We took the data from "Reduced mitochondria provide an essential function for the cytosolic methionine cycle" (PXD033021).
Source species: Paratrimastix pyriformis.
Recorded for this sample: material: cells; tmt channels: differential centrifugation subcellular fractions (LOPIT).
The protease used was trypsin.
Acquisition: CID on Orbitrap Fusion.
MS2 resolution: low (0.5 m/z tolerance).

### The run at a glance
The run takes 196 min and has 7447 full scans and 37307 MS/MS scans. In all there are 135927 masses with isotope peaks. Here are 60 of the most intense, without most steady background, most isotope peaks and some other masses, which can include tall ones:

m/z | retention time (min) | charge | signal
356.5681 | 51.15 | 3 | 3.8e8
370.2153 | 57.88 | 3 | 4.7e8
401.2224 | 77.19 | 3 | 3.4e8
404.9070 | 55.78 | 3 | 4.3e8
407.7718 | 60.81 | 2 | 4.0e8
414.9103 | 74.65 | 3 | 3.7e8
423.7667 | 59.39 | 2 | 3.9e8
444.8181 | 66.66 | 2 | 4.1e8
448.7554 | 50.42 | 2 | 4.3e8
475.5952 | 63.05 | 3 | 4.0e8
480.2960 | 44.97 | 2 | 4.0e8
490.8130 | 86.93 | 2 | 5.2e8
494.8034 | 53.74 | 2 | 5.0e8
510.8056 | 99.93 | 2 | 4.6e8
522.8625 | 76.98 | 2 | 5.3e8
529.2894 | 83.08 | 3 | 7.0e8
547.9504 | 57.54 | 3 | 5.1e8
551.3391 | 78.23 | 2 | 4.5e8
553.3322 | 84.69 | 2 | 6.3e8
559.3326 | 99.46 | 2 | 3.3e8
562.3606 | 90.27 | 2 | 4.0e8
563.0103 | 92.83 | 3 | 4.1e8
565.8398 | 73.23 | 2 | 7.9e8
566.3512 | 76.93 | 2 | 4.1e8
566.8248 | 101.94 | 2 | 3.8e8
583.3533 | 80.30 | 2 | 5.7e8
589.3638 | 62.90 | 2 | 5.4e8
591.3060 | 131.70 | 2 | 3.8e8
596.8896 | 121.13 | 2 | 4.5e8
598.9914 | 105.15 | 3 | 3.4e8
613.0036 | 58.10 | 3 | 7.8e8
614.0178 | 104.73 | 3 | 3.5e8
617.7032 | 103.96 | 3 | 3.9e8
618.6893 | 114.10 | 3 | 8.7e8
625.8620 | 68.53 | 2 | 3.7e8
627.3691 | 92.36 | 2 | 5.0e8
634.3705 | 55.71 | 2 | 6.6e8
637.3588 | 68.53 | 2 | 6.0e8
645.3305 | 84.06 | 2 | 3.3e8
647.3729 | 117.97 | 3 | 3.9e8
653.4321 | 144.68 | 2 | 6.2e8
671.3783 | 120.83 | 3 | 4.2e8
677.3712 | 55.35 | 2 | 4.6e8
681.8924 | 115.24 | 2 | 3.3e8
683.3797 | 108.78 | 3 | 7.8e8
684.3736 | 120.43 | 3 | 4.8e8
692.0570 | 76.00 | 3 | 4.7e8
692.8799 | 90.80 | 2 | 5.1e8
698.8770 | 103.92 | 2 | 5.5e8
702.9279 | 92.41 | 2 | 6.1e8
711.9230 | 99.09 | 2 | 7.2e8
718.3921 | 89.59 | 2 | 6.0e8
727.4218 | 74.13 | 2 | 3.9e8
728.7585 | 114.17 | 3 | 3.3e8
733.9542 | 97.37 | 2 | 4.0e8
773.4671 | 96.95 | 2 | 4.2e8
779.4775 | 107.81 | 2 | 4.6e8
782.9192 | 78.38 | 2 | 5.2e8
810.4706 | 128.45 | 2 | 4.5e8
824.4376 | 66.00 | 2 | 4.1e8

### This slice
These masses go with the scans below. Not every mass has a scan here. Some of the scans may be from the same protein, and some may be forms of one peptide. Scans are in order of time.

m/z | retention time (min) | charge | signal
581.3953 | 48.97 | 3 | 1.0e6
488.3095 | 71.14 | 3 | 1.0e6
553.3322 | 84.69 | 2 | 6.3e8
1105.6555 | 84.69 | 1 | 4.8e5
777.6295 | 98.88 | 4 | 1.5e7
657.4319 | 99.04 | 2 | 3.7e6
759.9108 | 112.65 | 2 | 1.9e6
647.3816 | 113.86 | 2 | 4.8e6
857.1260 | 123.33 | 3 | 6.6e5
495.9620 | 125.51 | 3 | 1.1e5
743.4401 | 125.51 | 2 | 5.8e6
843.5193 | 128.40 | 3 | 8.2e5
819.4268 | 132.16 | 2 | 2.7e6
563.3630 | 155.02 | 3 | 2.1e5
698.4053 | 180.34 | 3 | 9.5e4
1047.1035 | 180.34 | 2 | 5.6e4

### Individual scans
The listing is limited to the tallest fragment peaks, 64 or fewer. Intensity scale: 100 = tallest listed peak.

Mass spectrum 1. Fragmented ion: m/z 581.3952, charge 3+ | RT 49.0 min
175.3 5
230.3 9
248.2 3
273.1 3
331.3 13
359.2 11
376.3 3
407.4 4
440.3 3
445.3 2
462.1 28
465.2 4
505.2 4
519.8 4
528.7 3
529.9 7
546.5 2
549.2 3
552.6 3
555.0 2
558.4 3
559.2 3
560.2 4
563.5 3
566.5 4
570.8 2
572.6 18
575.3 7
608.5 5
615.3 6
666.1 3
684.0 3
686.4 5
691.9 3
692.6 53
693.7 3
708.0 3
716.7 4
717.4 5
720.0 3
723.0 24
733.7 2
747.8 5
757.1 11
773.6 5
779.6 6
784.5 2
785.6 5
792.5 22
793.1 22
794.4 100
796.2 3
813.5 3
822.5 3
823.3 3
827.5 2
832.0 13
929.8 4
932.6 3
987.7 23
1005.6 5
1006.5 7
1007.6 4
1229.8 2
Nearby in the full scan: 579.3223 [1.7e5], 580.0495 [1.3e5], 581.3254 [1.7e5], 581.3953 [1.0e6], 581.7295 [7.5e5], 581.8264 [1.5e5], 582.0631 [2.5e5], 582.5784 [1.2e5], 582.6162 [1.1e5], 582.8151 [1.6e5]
Top hit: [+229.1629]-EPK[+229.1629]PVK[+229.1629]K[+229.1629] (40%); alternatively anything else (60%)
Protein: 60S ribosomal protein L10a (PAPYR_5675, A0ABQ8UKK6), if the peptide is right
Assigned peaks:
175.3 5 n/a
230.3 9 n/a
248.2 3 n/a
273.1 3 n/a
331.3 13 a1
359.2 11 b1
376.3 3 y1
407.4 4 n/a
440.3 3 n/a
445.3 2 n/a
462.1 28 y6+++
465.2 4 n/a
505.2 4 n/a
519.8 4 n/a
528.7 3 n/a
529.9 7 n/a
546.5 2 n/a
549.2 3 n/a
552.6 3 n/a
555.0 2 n/a
558.4 3 n/a
559.2 3 n/a
560.2 4 n/a
563.5 3 n/a
566.5 4 n/a
570.8 2 n/a
572.6 18 n/a
575.3 7 n/a
608.5 5 n/a
615.3 6 n/a
666.1 3 n/a
684.0 3 n/a
686.4 5 n/a
691.9 3 n/a
692.6 53 y6++
693.7 3 n/a
708.0 3 n/a
716.7 4 n/a
717.4 5 n/a
720.0 3 n/a
723.0 24 n/a
733.7 2 y2
747.8 5 n/a
757.1 11 n/a
773.6 5 n/a
779.6 6 n/a
784.5 2 n/a
785.6 5 a3
792.5 22 n/a
793.1 22 n/a
794.4 100 n/a
796.2 3 n/a
813.5 3 b3
822.5 3 n/a
823.3 3 n/a
827.5 2 n/a
832.0 13 n/a
929.8 4 y4
932.6 3 n/a
987.7 23 n/a
1005.6 5 n/a
1006.5 7 n/a
1007.6 4 n/a
1229.8 2 n/a

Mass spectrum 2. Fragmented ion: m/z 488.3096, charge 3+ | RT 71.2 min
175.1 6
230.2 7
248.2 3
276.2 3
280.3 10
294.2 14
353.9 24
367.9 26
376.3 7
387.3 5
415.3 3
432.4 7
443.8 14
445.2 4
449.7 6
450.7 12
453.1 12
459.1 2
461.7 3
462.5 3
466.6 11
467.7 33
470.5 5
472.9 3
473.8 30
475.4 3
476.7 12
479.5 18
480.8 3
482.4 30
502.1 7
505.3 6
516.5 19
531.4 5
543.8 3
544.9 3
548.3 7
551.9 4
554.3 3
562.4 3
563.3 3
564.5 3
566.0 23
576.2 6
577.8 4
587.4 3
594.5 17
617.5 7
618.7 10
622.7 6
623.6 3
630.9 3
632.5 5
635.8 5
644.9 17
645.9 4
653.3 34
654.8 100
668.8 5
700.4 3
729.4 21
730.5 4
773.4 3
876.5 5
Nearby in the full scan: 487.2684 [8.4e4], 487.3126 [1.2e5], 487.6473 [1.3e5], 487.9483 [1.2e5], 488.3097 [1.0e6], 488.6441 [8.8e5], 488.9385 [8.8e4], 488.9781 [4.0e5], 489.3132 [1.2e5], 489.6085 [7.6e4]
Top hit: [+229.1629]-K[+229.1629]FPTVVGTR (99%)
Protein: 60S ribosomal protein L10a (PAPYR_5675, A0ABQ8UKK6)
Assigned peaks:
175.1 6 y1
230.2 7 n/a
248.2 3 n/a
276.2 3 y2
280.3 10 n/a
294.2 14 b1++
353.9 24 n/a
367.9 26 b2++
376.3 7 n/a
387.3 5 n/a
415.3 3 n/a
432.4 7 y4
443.8 14 n/a
445.2 4 n/a
449.7 6 n/a
450.7 12 n/a
453.1 12 n/a
459.1 2 n/a
461.7 3 n/a
462.5 3 n/a
466.6 11 b4++
467.7 33 n/a
470.5 5 n/a
472.9 3 n/a
473.8 30 n/a
475.4 3 n/a
476.7 12 n/a
479.5 18 n/a
480.8 3 n/a
482.4 30 prec-H2O+++
502.1 7 n/a
505.3 6 n/a
516.5 19 b5++
531.4 5 y5
543.8 3 n/a
544.9 3 n/a
548.3 7 n/a
551.9 4 n/a
554.3 3 n/a
562.4 3 n/a
563.3 3 n/a
564.5 3 n/a
566.0 23 b6++
576.2 6 n/a
577.8 4 n/a
587.4 3 b1
594.5 17 b7++
617.5 7 n/a
618.7 10 n/a
622.7 6 n/a
623.6 3 n/a
630.9 3 n/a
632.5 5 y6
635.8 5 n/a
644.9 17 b8++
645.9 4 n/a
653.3 34 n/a
654.8 100 n/a
668.8 5 n/a
700.4 3 n/a
729.4 21 y7
730.5 4 y7 13C
773.4 3 n/a
876.5 5 y8

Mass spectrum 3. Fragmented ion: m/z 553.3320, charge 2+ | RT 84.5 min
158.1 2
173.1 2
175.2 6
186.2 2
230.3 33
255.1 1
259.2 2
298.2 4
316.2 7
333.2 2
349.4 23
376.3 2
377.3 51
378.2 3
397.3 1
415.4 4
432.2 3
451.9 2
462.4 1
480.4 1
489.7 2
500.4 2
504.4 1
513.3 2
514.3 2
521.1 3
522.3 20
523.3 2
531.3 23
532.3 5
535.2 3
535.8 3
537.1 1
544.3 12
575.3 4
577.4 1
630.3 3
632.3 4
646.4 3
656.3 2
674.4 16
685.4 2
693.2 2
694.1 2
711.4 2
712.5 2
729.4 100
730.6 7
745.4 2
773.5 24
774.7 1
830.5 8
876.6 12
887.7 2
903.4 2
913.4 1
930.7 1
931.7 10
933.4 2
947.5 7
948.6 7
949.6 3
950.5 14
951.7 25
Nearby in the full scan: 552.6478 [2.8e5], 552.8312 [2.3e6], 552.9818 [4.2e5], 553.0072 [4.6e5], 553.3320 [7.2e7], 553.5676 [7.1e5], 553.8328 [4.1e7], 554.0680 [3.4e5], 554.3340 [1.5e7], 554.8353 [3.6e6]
Relative to scan 2, this peptide measures about 357.26 Da lighter. The peaks in common include scan 2's y1, y4, y5, y6 and y7.
Top hit: [+229.1629]-FPTVVGTR (99%)
Protein: 60S ribosomal protein L10a (PAPYR_5675, A0ABQ8UKK6)
Assigned peaks:
158.1 2 n/a
173.1 2 n/a
175.2 6 y1
186.2 2 n/a
230.3 33 n/a
255.1 1 n/a
259.2 2 n/a
298.2 4 n/a
316.2 7 y3-NH3
333.2 2 y3
349.4 23 a1
376.3 2 n/a
377.3 51 b1
378.2 3 b1 13C
397.3 1 n/a
415.4 4 n/a
432.2 3 y4
451.9 2 n/a
462.4 1 n/a
480.4 1 n/a
489.7 2 n/a
500.4 2 n/a
504.4 1 n/a
513.3 2 y5-H2O
514.3 2 n/a
521.1 3 n/a
522.3 20 n/a
523.3 2 n/a
531.3 23 y5
532.3 5 y5 13C
535.2 3 n/a
535.8 3 n/a
537.1 1 n/a
544.3 12 prec-H2O++
575.3 4 b3
577.4 1 n/a
630.3 3 n/a
632.3 4 y6
646.4 3 a4
656.3 2 n/a
674.4 16 b4
685.4 2 n/a
693.2 2 n/a
694.1 2 n/a
711.4 2 n/a
712.5 2 n/a
729.4 100 y7
730.6 7 y7 13C
745.4 2 n/a
773.5 24 b5
774.7 1 n/a
830.5 8 b6
876.6 12 n/a
887.7 2 n/a
903.4 2 n/a
913.4 1 n/a
930.7 1 n/a
931.7 10 b7
933.4 2 n/a
947.5 7 n/a
948.6 7 n/a
949.6 3 n/a
950.5 14 n/a
951.7 25 n/a

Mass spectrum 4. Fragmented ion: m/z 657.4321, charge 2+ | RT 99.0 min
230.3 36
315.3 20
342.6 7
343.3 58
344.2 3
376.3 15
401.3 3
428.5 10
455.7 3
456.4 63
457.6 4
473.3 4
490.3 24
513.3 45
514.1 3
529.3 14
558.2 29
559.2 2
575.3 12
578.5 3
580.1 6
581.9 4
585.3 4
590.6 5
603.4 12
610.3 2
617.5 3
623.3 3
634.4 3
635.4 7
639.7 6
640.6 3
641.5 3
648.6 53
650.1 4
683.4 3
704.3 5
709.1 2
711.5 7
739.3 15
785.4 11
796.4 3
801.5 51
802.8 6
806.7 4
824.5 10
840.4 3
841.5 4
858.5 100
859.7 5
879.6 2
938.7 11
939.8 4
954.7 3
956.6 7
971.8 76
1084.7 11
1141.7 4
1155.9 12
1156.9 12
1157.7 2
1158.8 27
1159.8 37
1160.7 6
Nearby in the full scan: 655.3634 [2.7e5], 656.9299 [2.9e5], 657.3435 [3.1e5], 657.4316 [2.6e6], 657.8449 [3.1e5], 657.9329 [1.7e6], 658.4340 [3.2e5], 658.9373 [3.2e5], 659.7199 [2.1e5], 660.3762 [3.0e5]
Top hit: [+229.1629]-LLGPTLNK[+229.1629] (99%)
Protein: 60S ribosomal protein L10a (PAPYR_5675, A0ABQ8UKK6)
Assigned peaks:
230.3 36 n/a
315.3 20 a1
342.6 7 n/a
343.3 58 b1
344.2 3 n/a
376.3 15 y1
401.3 3 y5++
428.5 10 n/a
455.7 3 n/a
456.4 63 b2
457.6 4 n/a
473.3 4 y2-NH3
490.3 24 y2
513.3 45 b3
514.1 3 n/a
529.3 14 n/a
558.2 29 n/a
559.2 2 n/a
575.3 12 n/a
578.5 3 n/a
580.1 6 n/a
581.9 4 n/a
585.3 4 n/a
590.6 5 n/a
603.4 12 y3
610.3 2 b4
617.5 3 n/a
623.3 3 n/a
634.4 3 n/a
635.4 7 n/a
639.7 6 n/a
640.6 3 n/a
641.5 3 n/a
648.6 53 prec-H2O++
650.1 4 n/a
683.4 3 a5
704.3 5 n/a
709.1 2 n/a
711.5 7 b5
739.3 15 n/a
785.4 11 n/a
796.4 3 n/a
801.5 51 y5
802.8 6 n/a
806.7 4 b6-H2O
824.5 10 b6
840.4 3 y6-H2O
841.5 4 y6-NH3
858.5 100 y6
859.7 5 y6 13C
879.6 2 n/a
938.7 11 b7
939.8 4 b7 13C
954.7 3 n/a
956.6 7 n/a
971.8 76 y7
1084.7 11 n/a
1141.7 4 n/a
1155.9 12 n/a
1156.9 12 n/a
1157.7 2 n/a
1158.8 27 n/a
1159.8 37 n/a
1160.7 6 n/a

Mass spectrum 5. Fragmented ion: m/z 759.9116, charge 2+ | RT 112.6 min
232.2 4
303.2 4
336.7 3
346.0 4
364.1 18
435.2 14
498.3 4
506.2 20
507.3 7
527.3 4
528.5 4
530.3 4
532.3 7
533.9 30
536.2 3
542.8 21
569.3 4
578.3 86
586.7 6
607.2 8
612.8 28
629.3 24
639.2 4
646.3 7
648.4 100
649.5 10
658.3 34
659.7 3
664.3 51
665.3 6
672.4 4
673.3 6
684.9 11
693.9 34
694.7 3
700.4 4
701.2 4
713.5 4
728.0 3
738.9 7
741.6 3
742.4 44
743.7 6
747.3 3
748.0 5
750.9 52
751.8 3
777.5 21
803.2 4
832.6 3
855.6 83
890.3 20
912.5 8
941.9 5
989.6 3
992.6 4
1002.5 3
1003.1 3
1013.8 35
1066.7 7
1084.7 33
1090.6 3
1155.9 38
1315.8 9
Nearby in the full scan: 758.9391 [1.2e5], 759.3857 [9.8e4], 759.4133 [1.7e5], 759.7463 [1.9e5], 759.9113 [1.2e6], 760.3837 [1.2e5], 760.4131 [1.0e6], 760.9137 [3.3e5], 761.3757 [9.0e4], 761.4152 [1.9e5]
Top hit: [+229.1629]-AGATVLLGTAAC[+57.0215]AN (99%)
Protein: Phospholipase D (PAPYR_1545, A0ABQ8URV9)
Assigned peaks:
232.2 4 n/a
303.2 4 n/a
336.7 3 n/a
346.0 4 n/a
364.1 18 y3
435.2 14 y4
498.3 4 n/a
506.2 20 y5
507.3 7 y5 13C
527.3 4 n/a
528.5 4 n/a
530.3 4 b4
532.3 7 n/a
533.9 30 n/a
536.2 3 n/a
542.8 21 n/a
569.3 4 n/a
578.3 86 n/a
586.7 6 n/a
607.2 8 y6
612.8 28 n/a
629.3 24 b5
639.2 4 n/a
646.3 7 y7-H2O
648.4 100 n/a
649.5 10 n/a
658.3 34 n/a
659.7 3 n/a
664.3 51 y7
665.3 6 y7 13C
672.4 4 n/a
673.3 6 n/a
684.9 11 n/a
693.9 34 n/a
694.7 3 n/a
700.4 4 n/a
701.2 4 n/a
713.5 4 n/a
728.0 3 n/a
738.9 7 n/a
741.6 3 n/a
742.4 44 b6
743.7 6 n/a
747.3 3 n/a
748.0 5 n/a
750.9 52 prec-H2O++
751.8 3 n/a
777.5 21 y8
803.2 4 n/a
832.6 3 n/a
855.6 83 b7
890.3 20 y9
912.5 8 b8
941.9 5 n/a
989.6 3 y10
992.6 4 n/a
1002.5 3 n/a
1003.1 3 n/a
1013.8 35 b9
1066.7 7 b10-H2O
1084.7 33 b10
1090.6 3 y11
1155.9 38 b11
1315.8 9 b12

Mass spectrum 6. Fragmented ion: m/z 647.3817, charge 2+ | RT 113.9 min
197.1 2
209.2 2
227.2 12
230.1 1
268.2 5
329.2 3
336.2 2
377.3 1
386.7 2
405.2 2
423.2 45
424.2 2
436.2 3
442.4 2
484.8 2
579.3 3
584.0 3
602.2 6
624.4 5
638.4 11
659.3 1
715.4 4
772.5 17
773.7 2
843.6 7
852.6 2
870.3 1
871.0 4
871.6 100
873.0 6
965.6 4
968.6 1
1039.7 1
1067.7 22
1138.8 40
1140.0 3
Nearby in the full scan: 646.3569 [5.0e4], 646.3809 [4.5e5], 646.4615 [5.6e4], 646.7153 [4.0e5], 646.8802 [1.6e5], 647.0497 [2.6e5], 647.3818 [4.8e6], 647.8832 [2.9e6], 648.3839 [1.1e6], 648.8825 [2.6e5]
Top hit: [+229.1629]-VLC[+57.0215]LGVPVAH (99%)
Protein: 60S ribosomal protein L10a (PAPYR_5675, A0ABQ8UKK6)
Assigned peaks:
197.1 2 n/a
209.2 2 y2-H2O
227.2 12 y2
230.1 1 n/a
268.2 5 n/a
329.2 3 b1
336.2 2 n/a
377.3 1 n/a
386.7 2 n/a
405.2 2 y4-H2O
423.2 45 y4
424.2 2 n/a
436.2 3 n/a
442.4 2 b2
484.8 2 n/a
579.3 3 y6
584.0 3 n/a
602.2 6 b3
624.4 5 n/a
638.4 11 prec-H2O++
659.3 1 n/a
715.4 4 b4
772.5 17 b5
773.7 2 n/a
843.6 7 a6
852.6 2 n/a
870.3 1 n/a
871.0 4 n/a
871.6 100 b6
873.0 6 n/a
965.6 4 y9
968.6 1 b7
1039.7 1 n/a
1067.7 22 b8
1138.8 40 b9
1140.0 3 b9 13C

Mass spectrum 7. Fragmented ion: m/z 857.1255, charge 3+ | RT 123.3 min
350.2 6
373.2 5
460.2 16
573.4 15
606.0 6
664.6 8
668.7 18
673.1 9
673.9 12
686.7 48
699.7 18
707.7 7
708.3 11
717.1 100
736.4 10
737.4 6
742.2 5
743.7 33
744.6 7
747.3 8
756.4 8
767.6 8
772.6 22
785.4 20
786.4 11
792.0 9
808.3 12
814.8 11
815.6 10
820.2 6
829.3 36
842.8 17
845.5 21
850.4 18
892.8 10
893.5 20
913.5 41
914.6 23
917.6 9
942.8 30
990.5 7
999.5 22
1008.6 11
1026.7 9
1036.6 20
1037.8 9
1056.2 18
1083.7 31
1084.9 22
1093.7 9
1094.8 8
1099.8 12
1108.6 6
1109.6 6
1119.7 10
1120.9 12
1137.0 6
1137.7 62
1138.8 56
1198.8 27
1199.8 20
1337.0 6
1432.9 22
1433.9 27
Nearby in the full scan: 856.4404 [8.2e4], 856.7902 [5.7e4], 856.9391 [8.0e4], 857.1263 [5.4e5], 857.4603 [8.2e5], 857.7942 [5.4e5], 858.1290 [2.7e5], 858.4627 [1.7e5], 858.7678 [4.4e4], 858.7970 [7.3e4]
Top hit: [+229.1629]-LYTENWTPHDGLGAVIISPTR (99%)
Protein: ATP-dependent RNA helicase (PAPYR_10712, A0ABQ8U5D4)
Assigned peaks:
350.2 6 n/a
373.2 5 y3
460.2 16 y4
573.4 15 y5
606.0 6 n/a
664.6 8 n/a
668.7 18 y13++
673.1 9 n/a
673.9 12 n/a
686.7 48 y6 or b9++
699.7 18 n/a
707.7 7 n/a
708.3 11 n/a
717.1 100 y14++
736.4 10 b4
737.4 6 n/a
742.2 5 n/a
743.7 33 n/a
744.6 7 n/a
747.3 8 n/a
756.4 8 n/a
767.6 8 n/a
772.6 22 b11++
785.4 20 y7
786.4 11 y7 13C
792.0 9 n/a
808.3 12 n/a
814.8 11 n/a
815.6 10 n/a
820.2 6 b12-H2O++
829.3 36 b12++
842.8 17 n/a
845.5 21 n/a
850.4 18 b5
892.8 10 n/a
893.5 20 n/a
913.5 41 y9
914.6 23 y9 13C
917.6 9 y17++
942.8 30 b15++
990.5 7 n/a
999.5 22 b16++
1008.6 11 a6 or y10-H2O
1026.7 9 y10
1036.6 20 b6
1037.8 9 b6 13C
1056.2 18 n/a
1083.7 31 y11
1084.9 22 y11 13C
1093.7 9 n/a
1094.8 8 n/a
1099.8 12 n/a
1108.6 6 n/a
1109.6 6 n/a
1119.7 10 b7-H2O
1120.9 12 n/a
1137.0 6 n/a
1137.7 62 b7
1138.8 56 b7 13C
1198.8 27 y12
1199.8 20 y12 13C
1337.0 6 n/a
1432.9 22 y14
1433.9 27 n/a

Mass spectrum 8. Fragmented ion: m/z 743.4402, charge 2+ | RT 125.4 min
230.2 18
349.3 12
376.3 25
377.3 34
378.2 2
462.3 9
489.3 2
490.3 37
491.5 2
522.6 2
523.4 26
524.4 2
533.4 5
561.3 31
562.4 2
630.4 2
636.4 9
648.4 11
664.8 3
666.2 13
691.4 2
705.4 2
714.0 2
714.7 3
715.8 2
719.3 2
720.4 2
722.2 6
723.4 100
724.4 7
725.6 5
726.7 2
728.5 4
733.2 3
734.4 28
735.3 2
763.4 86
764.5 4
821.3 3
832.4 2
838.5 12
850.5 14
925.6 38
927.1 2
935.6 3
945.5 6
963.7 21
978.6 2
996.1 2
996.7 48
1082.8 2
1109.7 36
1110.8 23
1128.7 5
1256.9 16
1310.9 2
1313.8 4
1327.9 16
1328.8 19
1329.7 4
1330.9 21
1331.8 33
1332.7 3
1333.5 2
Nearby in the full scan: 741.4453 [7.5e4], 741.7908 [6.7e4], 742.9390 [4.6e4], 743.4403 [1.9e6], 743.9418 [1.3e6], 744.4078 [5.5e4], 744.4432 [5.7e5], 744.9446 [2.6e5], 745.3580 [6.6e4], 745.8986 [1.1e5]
Top hit: [+229.1629]-FLASDSLFK[+229.1629] (99%)
Protein: 60S ribosomal protein L10a (PAPYR_5675, A0ABQ8UKK6)
Assigned peaks:
230.2 18 n/a
349.3 12 a1
376.3 25 y1
377.3 34 b1
378.2 2 b1 13C
462.3 9 a2
489.3 2 n/a
490.3 37 b2
491.5 2 b2 13C
522.6 2 n/a
523.4 26 y2
524.4 2 y2 13C
533.4 5 a3
561.3 31 b3
562.4 2 b3 13C
630.4 2 b4-H2O
636.4 9 y3
648.4 11 b4
664.8 3 n/a
666.2 13 n/a
691.4 2 n/a
705.4 2 y4-H2O
714.0 2 n/a
714.7 3 n/a
715.8 2 n/a
719.3 2 n/a
720.4 2 n/a
722.2 6 n/a
723.4 100 y4
724.4 7 y4 13C
725.6 5 n/a
726.7 2 n/a
728.5 4 n/a
733.2 3 n/a
734.4 28 prec-H2O++
735.3 2 n/a
763.4 86 b5
764.5 4 b5 13C
821.3 3 n/a
832.4 2 b6-H2O
838.5 12 y5
850.5 14 b6
925.6 38 y6
927.1 2 n/a
935.6 3 a7
945.5 6 b7-H2O
963.7 21 b7
978.6 2 y7-H2O
996.1 2 n/a
996.7 48 y7
1082.8 2 n/a
1109.7 36 y8
1110.8 23 y8 13C
1128.7 5 n/a
1256.9 16 n/a
1310.9 2 n/a
1313.8 4 n/a
1327.9 16 n/a
1328.8 19 n/a
1329.7 4 n/a
1330.9 21 n/a
1331.8 33 n/a
1332.7 3 n/a
1333.5 2 n/a

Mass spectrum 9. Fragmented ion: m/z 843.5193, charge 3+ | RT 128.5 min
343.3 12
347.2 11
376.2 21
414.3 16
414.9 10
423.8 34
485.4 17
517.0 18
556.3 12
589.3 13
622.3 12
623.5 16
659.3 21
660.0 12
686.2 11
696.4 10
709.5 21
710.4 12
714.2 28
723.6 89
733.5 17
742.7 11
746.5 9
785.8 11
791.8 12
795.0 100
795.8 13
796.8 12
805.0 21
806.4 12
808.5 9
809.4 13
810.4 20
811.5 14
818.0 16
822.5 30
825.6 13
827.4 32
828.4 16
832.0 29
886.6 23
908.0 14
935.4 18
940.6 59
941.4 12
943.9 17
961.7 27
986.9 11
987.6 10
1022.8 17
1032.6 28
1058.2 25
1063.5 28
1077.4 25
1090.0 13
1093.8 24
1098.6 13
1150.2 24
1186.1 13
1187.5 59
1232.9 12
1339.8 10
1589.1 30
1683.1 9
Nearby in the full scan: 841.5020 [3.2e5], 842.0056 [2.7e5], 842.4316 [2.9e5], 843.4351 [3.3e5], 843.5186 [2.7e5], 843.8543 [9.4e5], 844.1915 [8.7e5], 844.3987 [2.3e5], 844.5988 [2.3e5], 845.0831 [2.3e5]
Top hit: [+229.1629]-LAAAGTIIPMQTVADLK[+229.1629]K[+229.1629] (99%)
Protein: 60S ribosomal protein L10a (PAPYR_5675, A0ABQ8UKK6)
Assigned peaks:
343.3 12 b1
347.2 11 n/a
376.2 21 y1
414.3 16 b2
414.9 10 n/a
423.8 34 y3++
485.4 17 b3
517.0 18 y5++
556.3 12 b4
589.3 13 n/a
622.3 12 n/a
623.5 16 n/a
659.3 21 n/a
660.0 12 n/a
686.2 11 n/a
696.4 10 b6-H2O
709.5 21 n/a
710.4 12 n/a
714.2 28 b6
723.6 89 y17-H2O+++
733.5 17 y2
742.7 11 n/a
746.5 9 y9++
785.8 11 n/a
791.8 12 n/a
795.0 100 y10++
795.8 13 n/a
796.8 12 n/a
805.0 21 n/a
806.4 12 n/a
808.5 9 n/a
809.4 13 b7-H2O
810.4 20 n/a
811.5 14 n/a
818.0 16 n/a
822.5 30 n/a
825.6 13 n/a
827.4 32 b7
828.4 16 b7 13C
832.0 29 n/a
886.6 23 n/a
908.0 14 y12++
935.4 18 n/a
940.6 59 b8
941.4 12 n/a
943.9 17 n/a
961.7 27 y4
986.9 11 n/a
987.6 10 n/a
1022.8 17 y15++
1032.6 28 y5
1058.2 25 y16++
1063.5 28 n/a
1077.4 25 b17++
1090.0 13 n/a
1093.8 24 y17++
1098.6 13 n/a
1150.2 24 n/a
1186.1 13 n/a
1187.5 59 n/a
1232.9 12 y7
1339.8 10 n/a
1589.1 30 n/a
1683.1 9 b15

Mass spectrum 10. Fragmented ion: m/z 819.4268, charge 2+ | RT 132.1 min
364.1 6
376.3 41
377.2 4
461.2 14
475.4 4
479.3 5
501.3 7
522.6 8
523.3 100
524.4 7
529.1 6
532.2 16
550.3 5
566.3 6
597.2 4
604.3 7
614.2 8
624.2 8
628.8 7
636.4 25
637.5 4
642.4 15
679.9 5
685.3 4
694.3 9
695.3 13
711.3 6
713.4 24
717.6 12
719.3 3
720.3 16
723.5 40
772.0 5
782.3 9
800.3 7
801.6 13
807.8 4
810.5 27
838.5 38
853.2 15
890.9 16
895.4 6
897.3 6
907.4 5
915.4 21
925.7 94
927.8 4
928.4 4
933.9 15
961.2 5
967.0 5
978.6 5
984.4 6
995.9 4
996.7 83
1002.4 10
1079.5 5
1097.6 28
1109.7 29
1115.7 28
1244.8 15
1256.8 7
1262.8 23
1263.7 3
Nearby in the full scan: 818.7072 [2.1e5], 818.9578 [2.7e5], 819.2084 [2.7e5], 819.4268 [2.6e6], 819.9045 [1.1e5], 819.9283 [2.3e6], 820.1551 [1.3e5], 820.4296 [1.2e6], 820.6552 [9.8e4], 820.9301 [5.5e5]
Compared with scan 8, the neutral mass is about 151.97 Da heavier. Recurring here: scan 8's y1, y2, y3, y4, y5, y6, y7 and y8. Moved by the same mass: scan 8's b2 to 642.4 (b5 here), b3 to 713.4 (b6 here), b5 to 915.4 (b8 here), b6 to 1002.4 (b9 here).
Top hit: YSMFLASDSLFK[+229.1629] (99%)
Protein: 60S ribosomal protein L10a (PAPYR_5675, A0ABQ8UKK6)
Assigned peaks:
364.1 6 b3-H2O
376.3 41 y1
377.2 4 y1 13C
461.2 14 n/a
475.4 4 n/a
479.3 5 n/a
501.3 7 a4
522.6 8 n/a
523.3 100 y2
524.4 7 y2 13C
529.1 6 n/a
532.2 16 n/a
550.3 5 n/a
566.3 6 n/a
597.2 4 n/a
604.3 7 n/a
614.2 8 n/a
624.2 8 b5-H2O
628.8 7 n/a
636.4 25 y3
637.5 4 y3 13C
642.4 15 b5
679.9 5 n/a
685.3 4 n/a
694.3 9 y10++
695.3 13 b6-H2O
711.3 6 n/a
713.4 24 b6
717.6 12 n/a
719.3 3 n/a
720.3 16 n/a
723.5 40 y4
772.0 5 n/a
782.3 9 b7-H2O
800.3 7 n/a
801.6 13 n/a
807.8 4 n/a
810.5 27 prec-H2O++
838.5 38 y5
853.2 15 n/a
890.9 16 n/a
895.4 6 n/a
897.3 6 n/a
907.4 5 n/a
915.4 21 b8
925.7 94 y6
927.8 4 n/a
928.4 4 n/a
933.9 15 n/a
961.2 5 n/a
967.0 5 n/a
978.6 5 y7-H2O
984.4 6 b9-H2O
995.9 4 n/a
996.7 83 y7
1002.4 10 b9
1079.5 5 n/a
1097.6 28 b10-H2O
1109.7 29 y8
1115.7 28 n/a
1244.8 15 n/a
1256.8 7 y9
1262.8 23 b11
1263.7 3 b11 13C

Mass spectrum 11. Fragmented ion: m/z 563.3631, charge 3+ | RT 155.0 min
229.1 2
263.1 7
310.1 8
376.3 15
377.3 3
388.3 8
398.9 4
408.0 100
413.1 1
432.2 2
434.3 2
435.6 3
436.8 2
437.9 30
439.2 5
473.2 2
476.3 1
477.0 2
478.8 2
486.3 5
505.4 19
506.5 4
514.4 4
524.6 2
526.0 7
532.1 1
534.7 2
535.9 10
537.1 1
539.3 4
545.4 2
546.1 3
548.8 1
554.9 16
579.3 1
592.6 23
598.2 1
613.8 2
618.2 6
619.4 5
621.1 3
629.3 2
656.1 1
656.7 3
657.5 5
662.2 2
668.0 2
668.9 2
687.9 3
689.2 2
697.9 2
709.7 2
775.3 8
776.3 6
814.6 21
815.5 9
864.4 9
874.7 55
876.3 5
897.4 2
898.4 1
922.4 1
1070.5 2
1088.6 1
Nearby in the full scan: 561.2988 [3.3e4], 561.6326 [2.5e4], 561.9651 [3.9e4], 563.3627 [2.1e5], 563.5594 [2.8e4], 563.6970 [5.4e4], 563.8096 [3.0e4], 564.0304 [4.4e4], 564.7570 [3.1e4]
Top hit: [+229.1629]-TLAFLVPVLEK[+229.1629] (99%)
Protein: ATP-dependent RNA helicase (PAPYR_10712, A0ABQ8U5D4)
Assigned peaks:
229.1 2 n/a
263.1 7 n/a
310.1 8 y3++
376.3 15 y1
377.3 3 y1 13C
388.3 8 b5++
398.9 4 y5-H2O++
408.0 100 y5++
413.1 1 n/a
432.2 2 n/a
434.3 2 n/a
435.6 3 n/a
436.8 2 n/a
437.9 30 b6++
439.2 5 n/a
473.2 2 n/a
476.3 1 n/a
477.0 2 n/a
478.8 2 n/a
486.3 5 b7++
505.4 19 y2
506.5 4 y2 13C
514.4 4 n/a
524.6 2 n/a
526.0 7 n/a
532.1 1 n/a
534.7 2 n/a
535.9 10 b8++
537.1 1 n/a
539.3 4 n/a
545.4 2 n/a
546.1 3 n/a
548.8 1 n/a
554.9 16 n/a
579.3 1 n/a
592.6 23 b9++
598.2 1 n/a
613.8 2 n/a
618.2 6 n/a
619.4 5 n/a
621.1 3 n/a
629.3 2 n/a
656.1 1 n/a
656.7 3 n/a
657.5 5 n/a
662.2 2 n/a
668.0 2 n/a
668.9 2 n/a
687.9 3 n/a
689.2 2 n/a
697.9 2 n/a
709.7 2 n/a
775.3 8 b5
776.3 6 n/a
814.6 21 y5
815.5 9 y5 13C
864.4 9 n/a
874.7 55 b6
876.3 5 n/a
897.4 2 n/a
898.4 1 n/a
922.4 1 n/a
1070.5 2 n/a
1088.6 1 n/a

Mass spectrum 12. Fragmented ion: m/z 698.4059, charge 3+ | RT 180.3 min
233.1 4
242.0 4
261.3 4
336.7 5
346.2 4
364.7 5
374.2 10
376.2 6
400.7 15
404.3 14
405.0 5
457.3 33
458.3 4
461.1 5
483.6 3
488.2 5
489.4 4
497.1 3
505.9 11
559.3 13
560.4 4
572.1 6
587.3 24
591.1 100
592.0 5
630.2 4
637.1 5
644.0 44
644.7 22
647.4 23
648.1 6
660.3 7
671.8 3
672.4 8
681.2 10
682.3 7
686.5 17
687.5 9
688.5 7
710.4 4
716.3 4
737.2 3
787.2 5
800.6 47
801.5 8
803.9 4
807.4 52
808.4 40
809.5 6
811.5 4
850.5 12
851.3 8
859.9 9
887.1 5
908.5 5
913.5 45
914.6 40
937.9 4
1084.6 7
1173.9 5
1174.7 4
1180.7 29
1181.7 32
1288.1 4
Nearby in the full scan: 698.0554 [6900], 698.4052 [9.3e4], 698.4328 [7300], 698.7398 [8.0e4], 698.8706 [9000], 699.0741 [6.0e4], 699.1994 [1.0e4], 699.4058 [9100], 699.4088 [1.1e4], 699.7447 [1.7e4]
Top hit: [+229.1629]-DTILQLPYIPGFLAFR (99%)
Protein: Endonuclease V (PAPYR_5276, A0ABQ8UHR3)
Assigned peaks:
233.1 4 n/a
242.0 4 n/a
261.3 4 n/a
336.7 5 n/a
346.2 4 n/a
364.7 5 n/a
374.2 10 n/a
376.2 6 y3-NH3
400.7 15 b5++
404.3 14 y7++
405.0 5 n/a
457.3 33 b6++
458.3 4 n/a
461.1 5 n/a
483.6 3 n/a
488.2 5 y4-H2O
489.4 4 n/a
497.1 3 n/a
505.9 11 b7++
559.3 13 b3
560.4 4 b3 13C
572.1 6 n/a
587.3 24 b8++
591.1 100 y10++
592.0 5 n/a
630.2 4 n/a
637.1 5 n/a
644.0 44 b9++
644.7 22 n/a
647.4 23 y11++
648.1 6 n/a
660.3 7 n/a
671.8 3 n/a
672.4 8 b4
681.2 10 n/a
682.3 7 n/a
686.5 17 n/a
687.5 9 n/a
688.5 7 n/a
710.4 4 y6
716.3 4 n/a
737.2 3 n/a
787.2 5 n/a
800.6 47 b5
801.5 8 b5 13C
803.9 4 n/a
807.4 52 y7
808.4 40 n/a
809.5 6 n/a
811.5 4 n/a
850.5 12 n/a
851.3 8 n/a
859.9 9 n/a
887.1 5 n/a
908.5 5 n/a
913.5 45 b6
914.6 40 n/a
937.9 4 n/a
1084.6 7 n/a
1173.9 5 n/a
1174.7 4 n/a
1180.7 29 y10
1181.7 32 n/a
1288.1 4 n/a

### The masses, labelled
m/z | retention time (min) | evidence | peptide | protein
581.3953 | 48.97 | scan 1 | [+229.1629]-EPK[+229.1629]PVK[+229.1629]K[+229.1629] (only a guess) | 60S ribosomal protein L10a (A0ABQ8UKK6), if the peptide is right
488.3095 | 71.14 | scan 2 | [+229.1629]-K[+229.1629]FPTVVGTR | 60S ribosomal protein L10a (A0ABQ8UKK6)
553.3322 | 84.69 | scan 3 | [+229.1629]-FPTVVGTR | 60S ribosomal protein L10a (A0ABQ8UKK6)
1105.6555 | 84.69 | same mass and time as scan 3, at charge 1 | [+229.1629]-FPTVVGTR | 60S ribosomal protein L10a (A0ABQ8UKK6)
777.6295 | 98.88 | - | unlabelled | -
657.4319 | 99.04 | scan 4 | [+229.1629]-LLGPTLNK[+229.1629] | 60S ribosomal protein L10a (A0ABQ8UKK6)
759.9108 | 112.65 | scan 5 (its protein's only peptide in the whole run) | [+229.1629]-AGATVLLGTAAC[+57.0215]AN | Phospholipase D (A0ABQ8URV9) (rests on one peptide)
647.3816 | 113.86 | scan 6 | [+229.1629]-VLC[+57.0215]LGVPVAH | 60S ribosomal protein L10a (A0ABQ8UKK6)
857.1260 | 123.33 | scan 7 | [+229.1629]-LYTENWTPHDGLGAVIISPTR | ATP-dependent RNA helicase (A0ABQ8U5D4)
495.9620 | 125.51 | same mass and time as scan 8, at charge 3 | [+229.1629]-FLASDSLFK[+229.1629] | 60S ribosomal protein L10a (A0ABQ8UKK6)
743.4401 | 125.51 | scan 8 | [+229.1629]-FLASDSLFK[+229.1629] | 60S ribosomal protein L10a (A0ABQ8UKK6)
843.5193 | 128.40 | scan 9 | [+229.1629]-LAAAGTIIPMQTVADLK[+229.1629]K[+229.1629] | 60S ribosomal protein L10a (A0ABQ8UKK6)
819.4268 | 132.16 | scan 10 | YSMFLASDSLFK[+229.1629] | 60S ribosomal protein L10a (A0ABQ8UKK6)
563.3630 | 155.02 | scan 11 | [+229.1629]-TLAFLVPVLEK[+229.1629] | ATP-dependent RNA helicase (A0ABQ8U5D4)
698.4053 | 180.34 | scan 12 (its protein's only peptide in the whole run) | [+229.1629]-DTILQLPYIPGFLAFR | Endonuclease V (A0ABQ8UHR3) (rests on one peptide)
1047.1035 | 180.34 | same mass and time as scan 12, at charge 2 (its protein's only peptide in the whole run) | [+229.1629]-DTILQLPYIPGFLAFR | Endonuclease V (A0ABQ8UHR3) (rests on one peptide)

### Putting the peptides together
- Scans 2, 3, 4, 6, 8, 9 and 10: 7 peptides of 60S ribosomal protein L10a (PAPYR_5675, A0ABQ8UKK6). These scans cover residues 79-96, 111-122, 127-134, 137-145 and 166-175 of its 221 residues. Scan 1 may belong here too.
- Scans 7 and 11: 2 peptides of ATP-dependent RNA helicase (PAPYR_10712, A0ABQ8U5D4). These scans cover residues 57-88 of its 800 residues.